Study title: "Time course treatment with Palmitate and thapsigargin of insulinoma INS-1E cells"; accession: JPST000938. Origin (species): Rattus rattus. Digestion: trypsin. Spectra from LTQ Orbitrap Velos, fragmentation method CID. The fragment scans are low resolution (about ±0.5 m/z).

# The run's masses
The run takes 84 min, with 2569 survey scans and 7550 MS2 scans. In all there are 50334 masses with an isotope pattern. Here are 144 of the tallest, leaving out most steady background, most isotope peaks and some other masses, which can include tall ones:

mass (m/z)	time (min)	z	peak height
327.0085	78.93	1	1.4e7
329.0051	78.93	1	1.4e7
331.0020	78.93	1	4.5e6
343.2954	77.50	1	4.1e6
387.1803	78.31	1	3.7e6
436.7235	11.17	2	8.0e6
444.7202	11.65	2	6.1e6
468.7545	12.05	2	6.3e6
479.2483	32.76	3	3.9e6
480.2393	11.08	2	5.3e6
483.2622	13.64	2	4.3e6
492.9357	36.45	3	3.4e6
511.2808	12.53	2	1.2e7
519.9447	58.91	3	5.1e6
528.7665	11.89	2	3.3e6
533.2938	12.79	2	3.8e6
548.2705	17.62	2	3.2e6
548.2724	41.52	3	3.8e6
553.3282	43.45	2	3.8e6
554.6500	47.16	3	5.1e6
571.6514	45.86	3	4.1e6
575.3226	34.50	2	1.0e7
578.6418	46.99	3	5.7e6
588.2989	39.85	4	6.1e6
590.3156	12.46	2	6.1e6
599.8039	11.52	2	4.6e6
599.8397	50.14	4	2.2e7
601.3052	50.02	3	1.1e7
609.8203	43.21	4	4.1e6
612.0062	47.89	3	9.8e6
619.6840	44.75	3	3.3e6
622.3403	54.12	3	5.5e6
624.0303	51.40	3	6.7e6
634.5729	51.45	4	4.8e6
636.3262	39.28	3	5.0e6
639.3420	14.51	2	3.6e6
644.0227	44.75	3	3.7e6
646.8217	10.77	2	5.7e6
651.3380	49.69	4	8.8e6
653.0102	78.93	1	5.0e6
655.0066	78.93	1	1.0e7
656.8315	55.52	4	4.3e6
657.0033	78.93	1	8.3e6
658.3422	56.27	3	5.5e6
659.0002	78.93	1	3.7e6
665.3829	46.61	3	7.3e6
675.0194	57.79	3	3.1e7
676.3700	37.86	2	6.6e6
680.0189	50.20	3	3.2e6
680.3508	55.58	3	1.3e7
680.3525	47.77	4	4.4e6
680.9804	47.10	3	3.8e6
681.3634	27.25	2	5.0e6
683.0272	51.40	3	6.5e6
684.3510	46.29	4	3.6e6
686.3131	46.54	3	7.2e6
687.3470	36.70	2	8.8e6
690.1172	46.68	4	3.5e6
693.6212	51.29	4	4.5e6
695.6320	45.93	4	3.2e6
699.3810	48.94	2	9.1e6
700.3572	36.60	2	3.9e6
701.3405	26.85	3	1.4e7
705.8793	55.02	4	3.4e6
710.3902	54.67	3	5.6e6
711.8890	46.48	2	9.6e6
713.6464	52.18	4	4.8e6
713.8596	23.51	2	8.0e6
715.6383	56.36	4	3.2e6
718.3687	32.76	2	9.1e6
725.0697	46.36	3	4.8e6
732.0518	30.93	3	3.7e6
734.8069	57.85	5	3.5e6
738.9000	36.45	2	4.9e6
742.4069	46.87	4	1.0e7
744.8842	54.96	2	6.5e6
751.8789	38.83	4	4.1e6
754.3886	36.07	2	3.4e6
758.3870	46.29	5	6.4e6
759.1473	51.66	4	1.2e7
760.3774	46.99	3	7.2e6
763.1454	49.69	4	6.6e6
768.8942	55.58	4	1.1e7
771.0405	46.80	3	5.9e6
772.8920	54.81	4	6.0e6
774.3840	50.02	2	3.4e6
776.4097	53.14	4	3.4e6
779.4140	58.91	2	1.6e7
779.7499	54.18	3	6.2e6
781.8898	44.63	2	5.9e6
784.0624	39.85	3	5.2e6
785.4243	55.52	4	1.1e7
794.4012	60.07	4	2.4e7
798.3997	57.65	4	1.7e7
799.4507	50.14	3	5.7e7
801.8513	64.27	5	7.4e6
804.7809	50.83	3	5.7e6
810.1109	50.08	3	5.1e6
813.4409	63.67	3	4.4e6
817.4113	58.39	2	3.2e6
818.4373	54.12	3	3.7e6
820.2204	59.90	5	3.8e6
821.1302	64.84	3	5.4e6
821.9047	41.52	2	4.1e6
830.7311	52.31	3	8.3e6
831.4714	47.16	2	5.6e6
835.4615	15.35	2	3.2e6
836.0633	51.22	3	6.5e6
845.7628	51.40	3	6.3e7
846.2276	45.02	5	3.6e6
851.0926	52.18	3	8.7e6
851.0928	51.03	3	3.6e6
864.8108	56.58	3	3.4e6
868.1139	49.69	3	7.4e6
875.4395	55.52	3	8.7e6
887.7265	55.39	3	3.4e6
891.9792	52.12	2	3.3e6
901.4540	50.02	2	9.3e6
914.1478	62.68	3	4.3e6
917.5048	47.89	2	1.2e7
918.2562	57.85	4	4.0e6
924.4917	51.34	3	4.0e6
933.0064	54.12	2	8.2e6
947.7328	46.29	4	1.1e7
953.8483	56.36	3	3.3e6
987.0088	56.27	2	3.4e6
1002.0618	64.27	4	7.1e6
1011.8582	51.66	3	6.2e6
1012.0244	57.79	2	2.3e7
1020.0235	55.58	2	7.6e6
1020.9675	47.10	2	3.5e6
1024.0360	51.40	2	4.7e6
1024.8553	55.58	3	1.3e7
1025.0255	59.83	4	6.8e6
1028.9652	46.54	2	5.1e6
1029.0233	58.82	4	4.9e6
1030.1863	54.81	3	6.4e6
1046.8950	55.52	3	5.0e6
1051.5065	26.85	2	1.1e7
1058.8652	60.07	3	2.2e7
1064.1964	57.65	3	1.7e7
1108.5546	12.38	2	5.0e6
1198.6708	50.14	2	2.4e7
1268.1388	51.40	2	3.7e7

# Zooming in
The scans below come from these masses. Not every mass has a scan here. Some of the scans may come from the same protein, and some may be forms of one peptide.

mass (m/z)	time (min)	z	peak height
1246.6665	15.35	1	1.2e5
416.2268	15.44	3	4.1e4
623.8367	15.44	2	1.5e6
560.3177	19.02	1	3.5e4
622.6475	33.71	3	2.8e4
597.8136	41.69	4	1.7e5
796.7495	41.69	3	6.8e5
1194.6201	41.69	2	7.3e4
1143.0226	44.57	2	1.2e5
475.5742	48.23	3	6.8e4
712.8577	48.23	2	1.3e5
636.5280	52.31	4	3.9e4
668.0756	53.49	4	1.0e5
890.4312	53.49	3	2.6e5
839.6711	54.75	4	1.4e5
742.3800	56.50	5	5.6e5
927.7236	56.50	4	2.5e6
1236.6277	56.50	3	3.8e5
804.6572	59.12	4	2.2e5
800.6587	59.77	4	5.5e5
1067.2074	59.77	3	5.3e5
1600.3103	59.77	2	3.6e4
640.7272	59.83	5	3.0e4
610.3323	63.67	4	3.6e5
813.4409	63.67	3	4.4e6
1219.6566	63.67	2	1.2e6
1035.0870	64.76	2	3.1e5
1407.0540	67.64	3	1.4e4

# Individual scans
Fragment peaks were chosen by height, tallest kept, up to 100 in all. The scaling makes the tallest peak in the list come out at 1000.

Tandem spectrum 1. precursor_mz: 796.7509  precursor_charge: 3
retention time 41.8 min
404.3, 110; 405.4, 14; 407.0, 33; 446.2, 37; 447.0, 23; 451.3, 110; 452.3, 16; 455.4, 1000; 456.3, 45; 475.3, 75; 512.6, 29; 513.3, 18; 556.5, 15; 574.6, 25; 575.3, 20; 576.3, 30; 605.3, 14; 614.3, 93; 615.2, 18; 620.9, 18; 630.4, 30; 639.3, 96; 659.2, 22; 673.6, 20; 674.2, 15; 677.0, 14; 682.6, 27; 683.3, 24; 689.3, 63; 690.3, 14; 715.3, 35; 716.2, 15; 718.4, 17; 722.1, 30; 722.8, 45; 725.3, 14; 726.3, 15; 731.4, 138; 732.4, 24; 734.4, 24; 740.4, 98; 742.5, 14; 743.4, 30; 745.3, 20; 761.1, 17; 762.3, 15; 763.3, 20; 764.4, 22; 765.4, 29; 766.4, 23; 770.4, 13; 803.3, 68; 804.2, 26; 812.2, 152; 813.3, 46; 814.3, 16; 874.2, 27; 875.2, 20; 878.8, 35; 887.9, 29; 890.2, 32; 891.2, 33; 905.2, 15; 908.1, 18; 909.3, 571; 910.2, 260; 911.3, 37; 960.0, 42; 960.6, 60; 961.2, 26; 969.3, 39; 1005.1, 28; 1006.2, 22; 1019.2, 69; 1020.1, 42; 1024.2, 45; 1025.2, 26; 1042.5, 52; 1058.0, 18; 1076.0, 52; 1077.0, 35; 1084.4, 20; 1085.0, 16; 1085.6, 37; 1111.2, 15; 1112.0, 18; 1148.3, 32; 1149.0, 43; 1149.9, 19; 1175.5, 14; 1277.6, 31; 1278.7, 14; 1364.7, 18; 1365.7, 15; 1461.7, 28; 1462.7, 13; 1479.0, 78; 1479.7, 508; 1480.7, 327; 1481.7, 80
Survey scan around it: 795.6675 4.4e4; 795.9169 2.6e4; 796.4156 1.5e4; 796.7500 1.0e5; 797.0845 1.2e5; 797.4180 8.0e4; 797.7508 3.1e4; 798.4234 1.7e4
Fragment annotation:
m/z 451.3: y1 +K[iTRAQ8plex]
m/z 614.3: y2 +Y
m/z 715.3: y3 +T
m/z 812.2: y4 +P
m/z 909.3: y5 +P
m/z 455.4: y5^2+
m/z 404.3: b1 +[iTRAQ8plex]-V
m/z 475.3: b2 +A
m/z 576.3: b3 +T
m/z 689.3: b4 +L
m/z 803.3: b5 +N
m/z 1277.6: b9
m/z 639.3: b9^2+
m/z 1479.7: b11 +SD
m/z 740.4: b11^2+
m/z 887.9: b14^2+ +PPT
m/z 969.3: b15^2+ +Y
m/z 731.4: b11-H2O^2+
m/z 405.4: b1 13C
m/z 452.3: y1 13C
m/z 615.2: y2 13C
m/z 690.3: b4 13C
m/z 716.2: y3 13C
m/z 804.2: b5 13C
m/z 813.3: y4 13C
m/z 910.2: y5 13C
m/z 1278.7: b9 13C
m/z 1480.7: b11 13C
Peptide: [iTRAQ8plex]-VATLNSEEESDPPTYK[iTRAQ8plex]
Probability correct: 99%

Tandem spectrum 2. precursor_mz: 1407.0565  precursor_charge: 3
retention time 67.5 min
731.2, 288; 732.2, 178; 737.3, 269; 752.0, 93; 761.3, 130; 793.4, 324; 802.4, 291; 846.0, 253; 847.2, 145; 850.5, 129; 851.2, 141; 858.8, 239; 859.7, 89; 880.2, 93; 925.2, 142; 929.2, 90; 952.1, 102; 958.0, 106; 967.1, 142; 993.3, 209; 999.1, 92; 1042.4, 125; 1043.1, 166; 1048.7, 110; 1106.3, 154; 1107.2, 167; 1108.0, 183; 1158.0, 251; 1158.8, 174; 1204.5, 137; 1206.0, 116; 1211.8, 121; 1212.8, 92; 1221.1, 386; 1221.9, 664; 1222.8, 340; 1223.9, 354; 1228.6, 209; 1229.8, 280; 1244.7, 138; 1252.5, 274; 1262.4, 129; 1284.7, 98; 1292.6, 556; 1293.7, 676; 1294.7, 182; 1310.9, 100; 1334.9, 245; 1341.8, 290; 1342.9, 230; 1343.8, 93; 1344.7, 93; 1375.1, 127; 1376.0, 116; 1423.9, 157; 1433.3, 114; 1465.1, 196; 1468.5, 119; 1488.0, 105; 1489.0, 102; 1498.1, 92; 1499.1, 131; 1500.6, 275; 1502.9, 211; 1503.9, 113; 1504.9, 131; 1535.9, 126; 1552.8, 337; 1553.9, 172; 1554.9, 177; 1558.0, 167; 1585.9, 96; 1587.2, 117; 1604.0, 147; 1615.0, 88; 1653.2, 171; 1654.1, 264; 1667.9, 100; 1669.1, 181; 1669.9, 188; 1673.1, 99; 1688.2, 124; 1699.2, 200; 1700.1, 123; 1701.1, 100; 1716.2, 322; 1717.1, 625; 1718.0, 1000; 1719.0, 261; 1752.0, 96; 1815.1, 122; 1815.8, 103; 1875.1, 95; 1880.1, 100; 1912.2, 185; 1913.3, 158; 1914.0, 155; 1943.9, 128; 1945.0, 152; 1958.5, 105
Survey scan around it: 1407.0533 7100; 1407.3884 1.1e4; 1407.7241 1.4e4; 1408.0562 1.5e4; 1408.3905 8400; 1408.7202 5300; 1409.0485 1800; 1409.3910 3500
Fragment annotation:
m/z 731.2: y6
m/z 993.3: y8 +M[Oxidation]D
m/z 1106.3: y9 +L
m/z 1221.1: y10 +D
m/z 1292.6: y11 +A
m/z 1552.8: y13 +FL
m/z 737.3: b1 +[iTRAQ8plex]-K[iTRAQ8plex]
m/z 1229.8: b5
m/z 1204.5: y10-NH3
m/z 1211.8: y20^2+ or b5-H2O
m/z 732.2: y6 13C
m/z 1553.9: y13 13C
Peptide: [iTRAQ8plex]-K[iTRAQ8plex]FTLMEQTLPVTVYEM[Dioxidation]DFLADLM[Oxidation]DNSELIR
Probability correct: 65%
Runners-up: [iTRAQ8plex]-K[iTRAQ8plex]FTLM[Oxidation]EQTLPVTVYEM[Dioxidation]DFLADLMDNSELIR (prob. 20%)

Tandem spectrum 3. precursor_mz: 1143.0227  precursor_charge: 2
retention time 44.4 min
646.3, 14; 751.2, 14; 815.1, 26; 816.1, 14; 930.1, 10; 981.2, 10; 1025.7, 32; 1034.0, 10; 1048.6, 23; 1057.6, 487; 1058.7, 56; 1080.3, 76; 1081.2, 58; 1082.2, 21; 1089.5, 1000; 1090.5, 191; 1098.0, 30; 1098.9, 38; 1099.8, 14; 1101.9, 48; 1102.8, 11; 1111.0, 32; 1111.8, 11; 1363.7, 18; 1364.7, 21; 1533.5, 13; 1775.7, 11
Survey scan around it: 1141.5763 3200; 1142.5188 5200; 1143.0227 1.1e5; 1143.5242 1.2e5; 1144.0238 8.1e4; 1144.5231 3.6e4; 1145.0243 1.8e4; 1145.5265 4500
Fragment annotation:
m/z 815.1: y6
m/z 930.1: y7 +D
m/z 646.3: b3 +[iTRAQ8plex]-VLE
m/z 816.1: y6 13C
Peptide: [iTRAQ8plex]-VLESTM[Dioxidation]VC[Carbamidomethyl]VDNSEYM[Oxidation]R
Probability correct: 40%

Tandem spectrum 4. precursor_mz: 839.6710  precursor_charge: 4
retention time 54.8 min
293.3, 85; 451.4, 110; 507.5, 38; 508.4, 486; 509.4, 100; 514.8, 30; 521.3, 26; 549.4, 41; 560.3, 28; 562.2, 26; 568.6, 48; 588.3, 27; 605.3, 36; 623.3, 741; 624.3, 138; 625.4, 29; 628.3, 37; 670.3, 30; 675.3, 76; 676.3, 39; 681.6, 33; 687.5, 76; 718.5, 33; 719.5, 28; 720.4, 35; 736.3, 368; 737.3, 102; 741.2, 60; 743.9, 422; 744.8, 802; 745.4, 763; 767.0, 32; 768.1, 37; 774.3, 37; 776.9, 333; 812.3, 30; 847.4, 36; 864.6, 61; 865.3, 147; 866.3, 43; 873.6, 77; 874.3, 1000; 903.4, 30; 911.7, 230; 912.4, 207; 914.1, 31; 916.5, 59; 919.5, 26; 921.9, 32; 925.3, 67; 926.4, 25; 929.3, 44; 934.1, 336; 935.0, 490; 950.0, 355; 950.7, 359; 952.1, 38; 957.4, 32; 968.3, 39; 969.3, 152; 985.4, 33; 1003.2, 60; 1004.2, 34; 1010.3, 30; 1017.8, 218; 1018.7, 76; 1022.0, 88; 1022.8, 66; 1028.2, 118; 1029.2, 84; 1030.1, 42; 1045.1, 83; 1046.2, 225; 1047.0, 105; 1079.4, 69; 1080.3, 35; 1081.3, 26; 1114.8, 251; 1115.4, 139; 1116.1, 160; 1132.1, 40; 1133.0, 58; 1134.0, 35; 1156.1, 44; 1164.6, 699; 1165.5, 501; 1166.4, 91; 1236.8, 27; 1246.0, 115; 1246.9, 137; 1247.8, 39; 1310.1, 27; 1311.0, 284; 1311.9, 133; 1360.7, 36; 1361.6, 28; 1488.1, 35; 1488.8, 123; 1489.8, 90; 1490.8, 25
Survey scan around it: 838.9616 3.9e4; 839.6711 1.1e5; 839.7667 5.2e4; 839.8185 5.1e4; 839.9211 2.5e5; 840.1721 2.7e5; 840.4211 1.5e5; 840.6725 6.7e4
Fragment annotation:
m/z 451.4: y1 +K[iTRAQ8plex]
m/z 508.4: y2 +G
m/z 623.3: y3 +D
m/z 736.3: y4 +L
m/z 865.3: y5 +E
m/z 1028.2: y6 +Y
m/z 935.0: y14^2+
m/z 968.3: b6
m/z 1488.8: b10
m/z 744.8: b10^2+
m/z 1022.0: b15^2+
m/z 1114.8: b17^2+ +DA
m/z 743.9: b17^3+
m/z 1164.6: b18^2+ +V
m/z 776.9: b18^3+
m/z 1246.0: b19^2+ +Y
m/z 1311.0: b20^2+ +E
m/z 874.3: b20^3+
m/z 911.7: b21^3+ +L
m/z 950.0: b22^3+ +D
m/z 969.3: b23^3+ +G
m/z 847.4: y5-H2O
m/z 509.4: y2 13C
m/z 624.3: y3 13C
m/z 737.3: y4 13C
m/z 866.3: y5 13C
m/z 1029.2: y6 13C
m/z 1489.8: b10 13C
Peptide: [iTRAQ8plex]-RGFGFVEFEDPRDADDAVYELDGK[iTRAQ8plex]
Probability correct: 99%

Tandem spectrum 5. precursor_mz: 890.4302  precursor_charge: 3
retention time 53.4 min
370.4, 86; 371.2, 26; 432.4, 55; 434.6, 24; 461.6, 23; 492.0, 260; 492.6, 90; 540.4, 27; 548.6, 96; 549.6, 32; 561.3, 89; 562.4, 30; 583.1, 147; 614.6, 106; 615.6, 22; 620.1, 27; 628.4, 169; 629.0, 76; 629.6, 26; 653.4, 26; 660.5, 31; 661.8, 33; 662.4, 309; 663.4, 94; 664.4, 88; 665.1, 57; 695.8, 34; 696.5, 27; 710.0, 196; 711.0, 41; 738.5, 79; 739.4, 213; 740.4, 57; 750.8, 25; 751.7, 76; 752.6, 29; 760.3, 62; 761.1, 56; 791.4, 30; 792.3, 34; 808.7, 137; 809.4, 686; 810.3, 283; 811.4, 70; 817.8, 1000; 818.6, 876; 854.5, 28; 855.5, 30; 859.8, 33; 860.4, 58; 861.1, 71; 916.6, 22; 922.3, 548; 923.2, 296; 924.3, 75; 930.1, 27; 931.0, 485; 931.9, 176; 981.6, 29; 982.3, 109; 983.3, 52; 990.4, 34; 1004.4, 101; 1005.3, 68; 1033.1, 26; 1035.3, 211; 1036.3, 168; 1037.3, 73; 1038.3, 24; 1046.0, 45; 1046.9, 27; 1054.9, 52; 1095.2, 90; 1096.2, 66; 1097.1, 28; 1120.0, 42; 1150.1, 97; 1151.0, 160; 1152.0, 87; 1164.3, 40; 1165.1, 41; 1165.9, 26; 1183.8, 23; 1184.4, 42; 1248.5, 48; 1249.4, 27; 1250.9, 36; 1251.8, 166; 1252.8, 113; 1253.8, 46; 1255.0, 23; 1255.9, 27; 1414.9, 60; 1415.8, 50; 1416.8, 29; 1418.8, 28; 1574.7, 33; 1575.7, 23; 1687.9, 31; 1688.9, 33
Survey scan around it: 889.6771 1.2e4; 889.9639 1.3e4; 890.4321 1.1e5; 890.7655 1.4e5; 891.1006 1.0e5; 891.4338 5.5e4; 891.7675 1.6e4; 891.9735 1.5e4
Fragment annotation:
m/z 561.3: y4
m/z 662.4: y5 +T
m/z 809.4: y6 +F
m/z 1035.3: y8 +IL
m/z 1251.8: y10 +TD
m/z 1574.7: y12 +C[Carbamidomethyl]Y
m/z 1687.9: y13 +L
m/z 739.4: b3 +[iTRAQ8plex]-RYD
m/z 370.4: b3^2+
m/z 982.3: b5 +QD
m/z 492.0: b5^2+
m/z 548.6: b6^2+ +L
m/z 628.4: b7^2+ +C[Carbamidomethyl]
m/z 1418.8: b8 +Y
m/z 710.0: b8^2+
m/z 817.8: b10^2+ +TD
m/z 931.0: b12^2+ +IL
m/z 1004.4: b13^2+ +F
m/z 791.4: y6-H2O
m/z 792.3: y6-NH3
m/z 922.3: y7 or b12-H2O^2+
m/z 562.4: y4 13C
m/z 663.4: y5 13C
m/z 740.4: b3 13C
m/z 810.3: y6 13C
m/z 983.3: b5 13C
m/z 1036.3: y8 13C
m/z 1252.8: y10 13C
m/z 1575.7: y12 13C
m/z 1688.9: y13 13C
Peptide: [iTRAQ8plex]-RYDQDLC[Carbamidomethyl]YTDILFTEQER
Probability correct: 99%

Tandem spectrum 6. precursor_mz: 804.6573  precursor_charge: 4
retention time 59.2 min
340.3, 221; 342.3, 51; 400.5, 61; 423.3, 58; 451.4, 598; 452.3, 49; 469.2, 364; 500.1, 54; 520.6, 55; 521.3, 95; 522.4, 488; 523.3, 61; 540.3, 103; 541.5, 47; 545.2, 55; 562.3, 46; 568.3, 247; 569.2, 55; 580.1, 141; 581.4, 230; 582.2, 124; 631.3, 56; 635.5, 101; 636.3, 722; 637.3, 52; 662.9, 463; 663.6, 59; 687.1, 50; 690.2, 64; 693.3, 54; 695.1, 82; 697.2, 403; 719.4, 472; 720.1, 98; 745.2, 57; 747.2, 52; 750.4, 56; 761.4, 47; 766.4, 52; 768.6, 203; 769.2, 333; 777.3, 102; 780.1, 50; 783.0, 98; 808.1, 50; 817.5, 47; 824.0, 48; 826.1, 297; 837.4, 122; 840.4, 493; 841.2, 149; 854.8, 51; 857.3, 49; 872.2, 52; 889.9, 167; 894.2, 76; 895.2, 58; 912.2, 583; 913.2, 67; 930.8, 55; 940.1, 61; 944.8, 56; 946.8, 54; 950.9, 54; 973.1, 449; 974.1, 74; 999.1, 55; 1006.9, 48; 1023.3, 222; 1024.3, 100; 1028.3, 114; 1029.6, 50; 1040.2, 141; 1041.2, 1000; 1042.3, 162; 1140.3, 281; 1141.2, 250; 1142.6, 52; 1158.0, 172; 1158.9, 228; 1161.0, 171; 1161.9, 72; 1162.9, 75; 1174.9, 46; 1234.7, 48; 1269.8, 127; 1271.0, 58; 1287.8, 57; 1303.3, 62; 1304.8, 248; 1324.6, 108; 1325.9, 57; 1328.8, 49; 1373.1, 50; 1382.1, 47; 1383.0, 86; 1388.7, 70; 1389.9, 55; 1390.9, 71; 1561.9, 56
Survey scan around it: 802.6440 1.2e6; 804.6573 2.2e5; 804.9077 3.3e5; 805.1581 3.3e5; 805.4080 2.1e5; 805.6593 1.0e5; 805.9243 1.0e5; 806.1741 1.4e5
Fragment annotation:
m/z 451.4: y1 +K[iTRAQ8plex]
m/z 522.4: y2 +A
m/z 636.3: y3 +N
m/z 912.2: y5 +EF
m/z 1041.2: y6 +E
m/z 521.3: y6^2+
m/z 1140.3: y7 +V
m/z 840.4: y12^2+
m/z 889.9: y13^2+ +V
m/z 1028.3: y15^2+ +YL
m/z 1324.6: b7
m/z 662.9: b7^2+
m/z 719.4: b8^2+ +L
m/z 1383.0: b20^2+
m/z 1023.3: y6-H2O
m/z 581.4: b2 or b6^2+
m/z 452.3: y1 13C
m/z 523.3: y2 13C
m/z 637.3: y3 13C
m/z 913.2: y5 13C
m/z 1024.3: y6-H2O 13C
m/z 1042.3: y6 13C
m/z 1141.2: y7 13C
Peptide: [iTRAQ8plex]-M[Dioxidation]LC[Carbamidomethyl]EQYYLVAPELEVEEFNAK[iTRAQ8plex]
Probability correct: 80%

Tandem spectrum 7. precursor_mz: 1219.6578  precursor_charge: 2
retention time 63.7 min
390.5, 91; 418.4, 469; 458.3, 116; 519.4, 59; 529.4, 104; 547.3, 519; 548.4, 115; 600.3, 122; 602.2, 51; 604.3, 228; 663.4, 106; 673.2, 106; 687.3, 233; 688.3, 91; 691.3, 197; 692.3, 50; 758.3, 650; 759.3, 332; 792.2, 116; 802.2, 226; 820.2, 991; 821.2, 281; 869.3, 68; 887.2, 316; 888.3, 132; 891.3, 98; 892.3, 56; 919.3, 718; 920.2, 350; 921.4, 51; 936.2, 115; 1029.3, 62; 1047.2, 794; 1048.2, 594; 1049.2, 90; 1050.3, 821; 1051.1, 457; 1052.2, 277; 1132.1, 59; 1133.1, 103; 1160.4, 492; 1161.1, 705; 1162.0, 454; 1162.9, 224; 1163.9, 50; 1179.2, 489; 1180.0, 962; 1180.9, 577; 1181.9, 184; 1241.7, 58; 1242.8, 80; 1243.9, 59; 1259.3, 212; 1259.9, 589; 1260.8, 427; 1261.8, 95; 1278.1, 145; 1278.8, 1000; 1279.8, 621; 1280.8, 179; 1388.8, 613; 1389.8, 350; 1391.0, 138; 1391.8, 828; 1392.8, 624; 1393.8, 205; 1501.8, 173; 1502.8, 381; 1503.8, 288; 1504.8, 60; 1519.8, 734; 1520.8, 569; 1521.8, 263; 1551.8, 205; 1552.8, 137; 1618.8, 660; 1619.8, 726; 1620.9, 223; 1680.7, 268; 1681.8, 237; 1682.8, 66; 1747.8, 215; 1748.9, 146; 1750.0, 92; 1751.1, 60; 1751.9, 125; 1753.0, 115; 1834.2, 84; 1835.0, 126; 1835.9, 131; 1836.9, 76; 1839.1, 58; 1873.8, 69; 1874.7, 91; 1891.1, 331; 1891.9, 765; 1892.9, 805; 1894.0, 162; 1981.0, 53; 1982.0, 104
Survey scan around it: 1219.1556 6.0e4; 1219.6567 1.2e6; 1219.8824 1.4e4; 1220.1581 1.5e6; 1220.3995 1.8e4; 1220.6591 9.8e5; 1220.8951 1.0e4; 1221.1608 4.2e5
Fragment annotation:
m/z 458.3: y4
m/z 529.4: y5 +A
m/z 600.3: y6 +A
m/z 687.3: y7 +S
m/z 758.3: y8 +A
m/z 887.2: y9 +E
m/z 1050.3: y10 +Y
m/z 1278.8: y12 +VE
m/z 1391.8: y13 +L
m/z 1519.8: y14 +Q
m/z 1618.8: y15 +V
m/z 1747.8: y16 +E
m/z 1835.0: y17 +S
m/z 1891.9: y18 +G
m/z 418.4: b1 +[iTRAQ8plex]-L
m/z 547.3: b2 +E
m/z 604.3: b3 +G
m/z 691.3: b4 +S
m/z 820.2: b5 +E
m/z 919.3: b6 +V
m/z 1160.4: b8 +QL
m/z 1259.9: b9 +V
m/z 1388.8: b10 +E
m/z 1551.8: b11 +Y
m/z 1680.7: b12 +E
m/z 1751.9: b13 +A
m/z 1839.1: b14 +S
m/z 1981.0: b16 +AA
m/z 869.3: y9-H2O
m/z 1501.8: y14-H2O
m/z 1873.8: y18-H2O
m/z 673.2: b4-H2O
m/z 802.2: b5-H2O
m/z 1029.3: b7-H2O
m/z 1241.7: b9-H2O
m/z 1242.8: b9-NH3
m/z 519.4: a2
m/z 663.4: a4
m/z 891.3: a6
m/z 548.4: b2 13C
m/z 688.3: y7 13C
m/z 692.3: b4 13C
m/z 759.3: y8 13C
m/z 821.2: b5 13C
m/z 888.3: y9 13C
m/z 920.2: b6 13C
m/z 1051.1: y10 13C
m/z 1243.9: b9-NH3 13C
m/z 1260.8: b9 13C
m/z 1279.8: y12 13C
m/z 1389.8: b10 13C
m/z 1392.8: y13 13C
m/z 1520.8: y14 13C
m/z 1552.8: b11 13C
m/z 1619.8: y15 13C
m/z 1681.8: b12 13C
m/z 1748.9: y16 13C
m/z 1753.0: b13 13C
m/z 1835.9: y17 13C
m/z 1892.9: y18 13C
Peptide: [iTRAQ8plex]-LEGSEVQLVEYEASAAGLIR
Probability correct: 99%

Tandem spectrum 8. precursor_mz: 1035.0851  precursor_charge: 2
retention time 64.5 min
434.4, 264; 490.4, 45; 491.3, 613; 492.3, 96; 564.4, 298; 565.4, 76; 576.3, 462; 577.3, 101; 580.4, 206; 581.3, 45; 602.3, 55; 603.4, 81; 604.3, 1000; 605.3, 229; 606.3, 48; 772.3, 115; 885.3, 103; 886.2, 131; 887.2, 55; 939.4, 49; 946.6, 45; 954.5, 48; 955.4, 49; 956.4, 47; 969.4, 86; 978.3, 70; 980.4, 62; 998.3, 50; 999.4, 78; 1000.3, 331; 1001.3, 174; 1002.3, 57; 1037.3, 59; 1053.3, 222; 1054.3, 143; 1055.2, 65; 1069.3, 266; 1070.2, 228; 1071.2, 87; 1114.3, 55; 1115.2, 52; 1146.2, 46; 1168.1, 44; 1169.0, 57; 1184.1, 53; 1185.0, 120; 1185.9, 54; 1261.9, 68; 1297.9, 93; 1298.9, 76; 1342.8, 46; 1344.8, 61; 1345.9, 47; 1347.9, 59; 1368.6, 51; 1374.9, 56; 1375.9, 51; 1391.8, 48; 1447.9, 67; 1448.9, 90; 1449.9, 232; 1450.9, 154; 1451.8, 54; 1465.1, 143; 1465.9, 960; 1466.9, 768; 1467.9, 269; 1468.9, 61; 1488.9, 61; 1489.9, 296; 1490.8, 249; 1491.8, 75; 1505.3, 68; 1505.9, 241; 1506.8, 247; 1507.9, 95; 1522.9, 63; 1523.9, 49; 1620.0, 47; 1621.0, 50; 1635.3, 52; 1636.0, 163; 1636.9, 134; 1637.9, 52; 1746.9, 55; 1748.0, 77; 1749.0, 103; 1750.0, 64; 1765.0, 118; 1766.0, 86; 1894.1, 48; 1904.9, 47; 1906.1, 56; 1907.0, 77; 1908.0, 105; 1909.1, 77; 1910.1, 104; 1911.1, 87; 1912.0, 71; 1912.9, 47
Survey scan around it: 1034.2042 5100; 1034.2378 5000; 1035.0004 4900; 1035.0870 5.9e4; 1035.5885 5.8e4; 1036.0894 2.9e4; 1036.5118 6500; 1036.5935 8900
Fragment annotation: no ion series assigned
Peptide: unknown

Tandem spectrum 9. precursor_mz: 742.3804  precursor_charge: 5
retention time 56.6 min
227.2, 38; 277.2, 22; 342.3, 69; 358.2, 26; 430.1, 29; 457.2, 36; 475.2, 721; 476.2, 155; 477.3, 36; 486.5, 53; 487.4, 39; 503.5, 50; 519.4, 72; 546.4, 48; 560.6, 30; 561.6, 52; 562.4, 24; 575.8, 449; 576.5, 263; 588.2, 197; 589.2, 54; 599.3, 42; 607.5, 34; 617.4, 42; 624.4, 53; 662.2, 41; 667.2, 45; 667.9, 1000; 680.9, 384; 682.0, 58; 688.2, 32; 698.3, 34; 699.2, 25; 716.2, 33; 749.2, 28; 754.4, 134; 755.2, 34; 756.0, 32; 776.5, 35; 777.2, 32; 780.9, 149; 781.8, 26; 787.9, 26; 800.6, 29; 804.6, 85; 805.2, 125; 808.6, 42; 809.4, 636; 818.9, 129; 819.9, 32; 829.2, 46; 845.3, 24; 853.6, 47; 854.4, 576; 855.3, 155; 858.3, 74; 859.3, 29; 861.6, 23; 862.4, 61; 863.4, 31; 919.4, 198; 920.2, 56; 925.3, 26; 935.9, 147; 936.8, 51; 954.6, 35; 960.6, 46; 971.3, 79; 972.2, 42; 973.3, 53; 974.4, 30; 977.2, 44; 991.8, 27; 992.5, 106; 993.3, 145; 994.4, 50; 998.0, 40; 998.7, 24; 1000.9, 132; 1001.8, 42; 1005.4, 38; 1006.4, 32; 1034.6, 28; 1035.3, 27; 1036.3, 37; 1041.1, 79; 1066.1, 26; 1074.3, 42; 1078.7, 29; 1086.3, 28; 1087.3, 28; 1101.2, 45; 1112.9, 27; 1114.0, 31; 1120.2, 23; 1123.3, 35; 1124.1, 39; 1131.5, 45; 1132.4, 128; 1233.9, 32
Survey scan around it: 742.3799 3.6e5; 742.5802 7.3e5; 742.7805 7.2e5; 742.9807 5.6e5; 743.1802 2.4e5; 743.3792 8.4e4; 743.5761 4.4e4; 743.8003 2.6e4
Fragment annotation:
m/z 475.2: y4
m/z 588.2: y5 +L
m/z 780.9: y11^2+
m/z 854.4: y12^2+ +F
m/z 935.9: y13^2+ +Y
m/z 993.3: y14^2+ +N
m/z 575.8: b7^2+
m/z 680.9: b9^2+ +PI
m/z 754.4: b10^2+ +M[Oxidation]
m/z 818.9: b11^2+ +E
m/z 919.4: b13^2+ +SN
m/z 1000.9: b14^2+ +Y
m/z 1132.4: b16^2+ +FD
m/z 476.2: y4 13C
m/z 589.2: y5 13C
Peptide: [iTRAQ8plex]-YRELNGLPIM[Oxidation]ESNYFDPSK[iTRAQ8plex]IQLPEDD
Probability correct: 99%

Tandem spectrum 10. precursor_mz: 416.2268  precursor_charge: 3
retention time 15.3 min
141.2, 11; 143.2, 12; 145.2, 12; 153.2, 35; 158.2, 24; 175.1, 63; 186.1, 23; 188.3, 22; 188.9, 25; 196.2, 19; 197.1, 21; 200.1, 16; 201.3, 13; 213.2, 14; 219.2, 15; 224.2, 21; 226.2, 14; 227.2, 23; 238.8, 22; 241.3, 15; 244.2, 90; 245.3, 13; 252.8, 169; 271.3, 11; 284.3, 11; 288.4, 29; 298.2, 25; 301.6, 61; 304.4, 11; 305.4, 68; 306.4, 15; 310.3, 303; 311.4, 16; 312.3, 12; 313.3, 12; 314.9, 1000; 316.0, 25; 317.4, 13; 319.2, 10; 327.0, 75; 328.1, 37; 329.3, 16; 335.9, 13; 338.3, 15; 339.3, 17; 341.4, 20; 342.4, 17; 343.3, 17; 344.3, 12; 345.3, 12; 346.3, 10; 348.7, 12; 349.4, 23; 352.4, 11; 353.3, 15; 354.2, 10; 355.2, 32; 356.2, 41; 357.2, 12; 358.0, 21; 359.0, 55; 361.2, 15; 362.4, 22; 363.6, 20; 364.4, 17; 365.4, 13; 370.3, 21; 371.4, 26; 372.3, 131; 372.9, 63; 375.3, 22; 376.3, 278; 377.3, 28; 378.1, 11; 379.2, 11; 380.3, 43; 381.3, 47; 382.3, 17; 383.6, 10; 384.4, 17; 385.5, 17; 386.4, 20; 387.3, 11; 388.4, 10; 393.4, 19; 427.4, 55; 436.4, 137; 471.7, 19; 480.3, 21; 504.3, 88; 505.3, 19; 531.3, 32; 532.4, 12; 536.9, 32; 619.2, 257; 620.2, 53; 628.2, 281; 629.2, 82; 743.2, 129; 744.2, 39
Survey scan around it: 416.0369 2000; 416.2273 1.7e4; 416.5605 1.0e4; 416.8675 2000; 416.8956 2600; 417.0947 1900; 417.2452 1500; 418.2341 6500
Fragment annotation:
m/z 175.1: y1 +R
m/z 531.3: y4 +DQL
m/z 628.2: y5 +P
m/z 314.9: y5^2+
m/z 743.2: y6 +D
m/z 372.3: y6^2+
m/z 436.4: y7^2+ +Q
m/z 376.3: b1 +[iTRAQ8plex]-A
m/z 504.3: b2 +Q
m/z 252.8: b2^2+
m/z 619.2: b3 +D
m/z 310.3: b3^2+
m/z 377.3: b1 13C
m/z 505.3: b2 13C
m/z 532.4: y4 13C
m/z 620.2: b3 13C
m/z 629.2: y5 13C
m/z 744.2: y6 13C
Peptide: [iTRAQ8plex]-AQDPDQLR
Probability correct: 99%

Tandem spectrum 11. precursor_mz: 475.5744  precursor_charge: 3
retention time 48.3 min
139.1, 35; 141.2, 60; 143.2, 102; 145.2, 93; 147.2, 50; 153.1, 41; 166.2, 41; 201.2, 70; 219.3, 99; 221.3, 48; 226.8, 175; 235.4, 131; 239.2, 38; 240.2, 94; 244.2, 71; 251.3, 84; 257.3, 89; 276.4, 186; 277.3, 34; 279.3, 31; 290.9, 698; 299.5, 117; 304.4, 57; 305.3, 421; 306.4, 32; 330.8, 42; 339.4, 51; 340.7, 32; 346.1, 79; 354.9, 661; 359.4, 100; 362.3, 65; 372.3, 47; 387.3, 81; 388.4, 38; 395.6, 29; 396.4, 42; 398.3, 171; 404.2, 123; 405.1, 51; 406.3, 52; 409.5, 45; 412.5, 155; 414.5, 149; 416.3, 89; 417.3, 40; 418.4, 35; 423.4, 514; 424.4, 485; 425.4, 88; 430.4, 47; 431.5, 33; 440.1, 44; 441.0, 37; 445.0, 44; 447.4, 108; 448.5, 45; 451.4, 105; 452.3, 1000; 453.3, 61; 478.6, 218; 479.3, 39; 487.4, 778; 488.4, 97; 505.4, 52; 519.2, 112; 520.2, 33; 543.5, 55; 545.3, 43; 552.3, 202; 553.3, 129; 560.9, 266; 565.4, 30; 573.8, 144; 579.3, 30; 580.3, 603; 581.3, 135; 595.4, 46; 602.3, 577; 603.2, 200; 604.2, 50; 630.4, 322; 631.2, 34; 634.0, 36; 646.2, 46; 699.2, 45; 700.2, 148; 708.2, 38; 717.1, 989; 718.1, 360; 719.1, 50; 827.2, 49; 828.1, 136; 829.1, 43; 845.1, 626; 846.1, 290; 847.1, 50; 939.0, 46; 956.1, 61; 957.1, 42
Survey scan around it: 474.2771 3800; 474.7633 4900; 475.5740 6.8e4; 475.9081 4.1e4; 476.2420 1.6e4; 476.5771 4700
Fragment annotation:
m/z 166.2: y1 +F
m/z 416.3: y3 +HI
m/z 244.2: y4^2+ +A
m/z 602.3: y5 +D
m/z 717.1: y6 +D
m/z 359.4: y6^2+
m/z 845.1: y7 +Q
m/z 423.4: y7^2+
m/z 452.3: b1 +[iTRAQ8plex]-F
m/z 226.8: b1^2+
m/z 580.3: b2 +Q
m/z 708.2: b3 +Q
m/z 412.5: b4^2+ +D
m/z 573.8: b7^2+ +DAH
m/z 630.4: b8^2+ +I
m/z 552.3: a2
m/z 487.4: y8^2+ or y4
m/z 453.3: b1 13C
m/z 581.3: b2 13C
m/z 603.2: y5 13C
m/z 718.1: y6 13C
m/z 846.1: y7 13C
Peptide: [iTRAQ8plex]-FQQDDAHIF
Probability correct: 99%

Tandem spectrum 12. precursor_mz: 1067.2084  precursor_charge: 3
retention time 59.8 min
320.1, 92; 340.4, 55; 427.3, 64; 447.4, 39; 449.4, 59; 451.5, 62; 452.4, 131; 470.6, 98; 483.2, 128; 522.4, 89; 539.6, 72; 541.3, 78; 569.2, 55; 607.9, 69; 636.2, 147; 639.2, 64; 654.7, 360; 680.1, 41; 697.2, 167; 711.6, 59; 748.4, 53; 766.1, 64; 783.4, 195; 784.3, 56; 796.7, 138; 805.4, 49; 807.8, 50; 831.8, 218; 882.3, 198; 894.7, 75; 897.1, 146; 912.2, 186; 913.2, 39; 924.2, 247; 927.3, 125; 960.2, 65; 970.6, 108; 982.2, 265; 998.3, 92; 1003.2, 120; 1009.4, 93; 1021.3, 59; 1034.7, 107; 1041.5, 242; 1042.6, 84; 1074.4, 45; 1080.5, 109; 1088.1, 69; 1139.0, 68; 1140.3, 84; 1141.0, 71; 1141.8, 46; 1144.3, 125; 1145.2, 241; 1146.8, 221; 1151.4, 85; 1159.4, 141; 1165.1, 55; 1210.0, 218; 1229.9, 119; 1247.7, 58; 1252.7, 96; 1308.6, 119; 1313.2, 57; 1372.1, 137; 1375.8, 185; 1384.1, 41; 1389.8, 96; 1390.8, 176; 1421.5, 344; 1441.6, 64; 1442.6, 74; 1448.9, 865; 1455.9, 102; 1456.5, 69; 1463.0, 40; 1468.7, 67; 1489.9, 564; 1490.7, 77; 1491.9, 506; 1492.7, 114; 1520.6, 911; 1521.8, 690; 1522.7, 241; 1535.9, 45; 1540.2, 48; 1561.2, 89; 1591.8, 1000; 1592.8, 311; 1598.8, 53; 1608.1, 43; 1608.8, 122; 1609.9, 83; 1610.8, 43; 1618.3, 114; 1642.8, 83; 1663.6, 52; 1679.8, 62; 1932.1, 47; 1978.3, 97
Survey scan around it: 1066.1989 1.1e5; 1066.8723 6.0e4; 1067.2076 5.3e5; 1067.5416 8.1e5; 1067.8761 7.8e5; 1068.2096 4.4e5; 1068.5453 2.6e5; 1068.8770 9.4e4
Fragment annotation:
m/z 522.4: y2 +AK[iTRAQ8plex]
m/z 636.2: y3 +N
m/z 783.4: y4 +F
m/z 912.2: y5 +E
m/z 1041.5: y6 +E
m/z 1140.3: y7 +V
m/z 1608.8: y11
m/z 1679.8: y12 +A
m/z 982.2: b5
m/z 1308.6: b7 +YY
m/z 654.7: b7^2+
m/z 1421.5: b8 +L
m/z 1520.6: b9 +V
m/z 1591.8: b10 +A
m/z 1080.5: b15^2+
m/z 1144.3: b16^2+ +E
m/z 697.2: a3
m/z 784.3: y4 13C
m/z 913.2: y5 13C
m/z 1042.6: y6 13C
m/z 1521.8: b9 13C
m/z 1592.8: b10 13C
m/z 1609.9: y11 13C
Peptide: [iTRAQ8plex]-M[Oxidation]LC[Carbamidomethyl]EQYYLVAPELEVEEFNAK[iTRAQ8plex]
Probability correct: 99%

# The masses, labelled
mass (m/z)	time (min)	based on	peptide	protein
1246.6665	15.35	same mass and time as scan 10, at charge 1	[iTRAQ8plex]-AQDPDQLR	Dpp3
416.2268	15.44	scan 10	[iTRAQ8plex]-AQDPDQLR	Dpp3
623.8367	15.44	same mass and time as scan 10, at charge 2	[iTRAQ8plex]-AQDPDQLR	Dpp3
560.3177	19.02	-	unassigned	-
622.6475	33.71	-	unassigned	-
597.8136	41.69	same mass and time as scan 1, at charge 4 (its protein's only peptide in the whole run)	[iTRAQ8plex]-VATLNSEEESDPPTYK[iTRAQ8plex]	Hdlbp (rests on one peptide)
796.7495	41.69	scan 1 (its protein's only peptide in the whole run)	[iTRAQ8plex]-VATLNSEEESDPPTYK[iTRAQ8plex]	Hdlbp (rests on one peptide)
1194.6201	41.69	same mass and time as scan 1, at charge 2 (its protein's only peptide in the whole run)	[iTRAQ8plex]-VATLNSEEESDPPTYK[iTRAQ8plex]	Hdlbp (rests on one peptide)
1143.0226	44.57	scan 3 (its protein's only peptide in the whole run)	[iTRAQ8plex]-VLESTM[Dioxidation]VC[Carbamidomethyl]VDNSEYM[Oxidation]R (only a guess)	Psmd4, if the peptide is right (rests on one peptide)
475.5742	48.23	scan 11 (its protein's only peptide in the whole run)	[iTRAQ8plex]-FQQDDAHIF	Tars1 (or a close relative) (rests on one peptide)
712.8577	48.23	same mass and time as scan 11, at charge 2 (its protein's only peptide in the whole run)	[iTRAQ8plex]-FQQDDAHIF	Tars1 (or a close relative) (rests on one peptide)
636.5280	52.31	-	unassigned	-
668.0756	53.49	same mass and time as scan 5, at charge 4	[iTRAQ8plex]-RYDQDLC[Carbamidomethyl]YTDILFTEQER	Eftud2
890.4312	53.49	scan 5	[iTRAQ8plex]-RYDQDLC[Carbamidomethyl]YTDILFTEQER	Eftud2
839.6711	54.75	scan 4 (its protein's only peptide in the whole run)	[iTRAQ8plex]-RGFGFVEFEDPRDADDAVYELDGK[iTRAQ8plex]	Srsf5 (rests on one peptide)
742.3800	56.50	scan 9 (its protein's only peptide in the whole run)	[iTRAQ8plex]-YRELNGLPIM[Oxidation]ESNYFDPSK[iTRAQ8plex]IQLPEDD	Ndufb11 (rests on one peptide)
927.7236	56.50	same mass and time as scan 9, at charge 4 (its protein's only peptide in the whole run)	[iTRAQ8plex]-YRELNGLPIM[Oxidation]ESNYFDPSK[iTRAQ8plex]IQLPEDD	Ndufb11 (rests on one peptide)
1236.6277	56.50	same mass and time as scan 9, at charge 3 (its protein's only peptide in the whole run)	[iTRAQ8plex]-YRELNGLPIM[Oxidation]ESNYFDPSK[iTRAQ8plex]IQLPEDD	Ndufb11 (rests on one peptide)
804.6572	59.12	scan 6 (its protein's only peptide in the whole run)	[iTRAQ8plex]-M[Dioxidation]LC[Carbamidomethyl]EQYYLVAPELEVEEFNAK[iTRAQ8plex] (uncertain)	Pdk3, if the peptide is right (rests on one peptide)
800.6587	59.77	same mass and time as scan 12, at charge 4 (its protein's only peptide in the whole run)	[iTRAQ8plex]-M[Oxidation]LC[Carbamidomethyl]EQYYLVAPELEVEEFNAK[iTRAQ8plex]	Pdk3 (rests on one peptide)
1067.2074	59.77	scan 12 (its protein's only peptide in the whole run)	[iTRAQ8plex]-M[Oxidation]LC[Carbamidomethyl]EQYYLVAPELEVEEFNAK[iTRAQ8plex]	Pdk3 (rests on one peptide)
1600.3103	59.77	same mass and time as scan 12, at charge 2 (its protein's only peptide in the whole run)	[iTRAQ8plex]-M[Oxidation]LC[Carbamidomethyl]EQYYLVAPELEVEEFNAK[iTRAQ8plex]	Pdk3 (rests on one peptide)
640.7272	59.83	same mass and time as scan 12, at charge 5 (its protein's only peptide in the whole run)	[iTRAQ8plex]-M[Oxidation]LC[Carbamidomethyl]EQYYLVAPELEVEEFNAK[iTRAQ8plex]	Pdk3 (rests on one peptide)
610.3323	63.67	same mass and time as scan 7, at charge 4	[iTRAQ8plex]-LEGSEVQLVEYEASAAGLIR	Dpp3
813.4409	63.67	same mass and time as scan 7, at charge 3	[iTRAQ8plex]-LEGSEVQLVEYEASAAGLIR	Dpp3
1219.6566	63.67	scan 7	[iTRAQ8plex]-LEGSEVQLVEYEASAAGLIR	Dpp3
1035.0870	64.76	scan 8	unassigned	-
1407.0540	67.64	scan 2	[iTRAQ8plex]-K[iTRAQ8plex]FTLMEQTLPVTVYEM[Dioxidation]DFLADLM[Oxidation]DNSELIR (site uncertain)	Eftud2

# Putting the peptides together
- Scans 2 and 5: 2 peptides of 116 kDa U5 small nuclear ribonucleoprotein component (Eftud2, F1LM66, Rattus norvegicus). These scans cover residues 98-127 and 157-174 of its 969 residues.
- Scans 7 and 10: 2 peptides of Dipeptidyl peptidase 3 (Dpp3, O55096, Rattus norvegicus). These scans cover residues 69-76 and 679-698 of its 738 residues.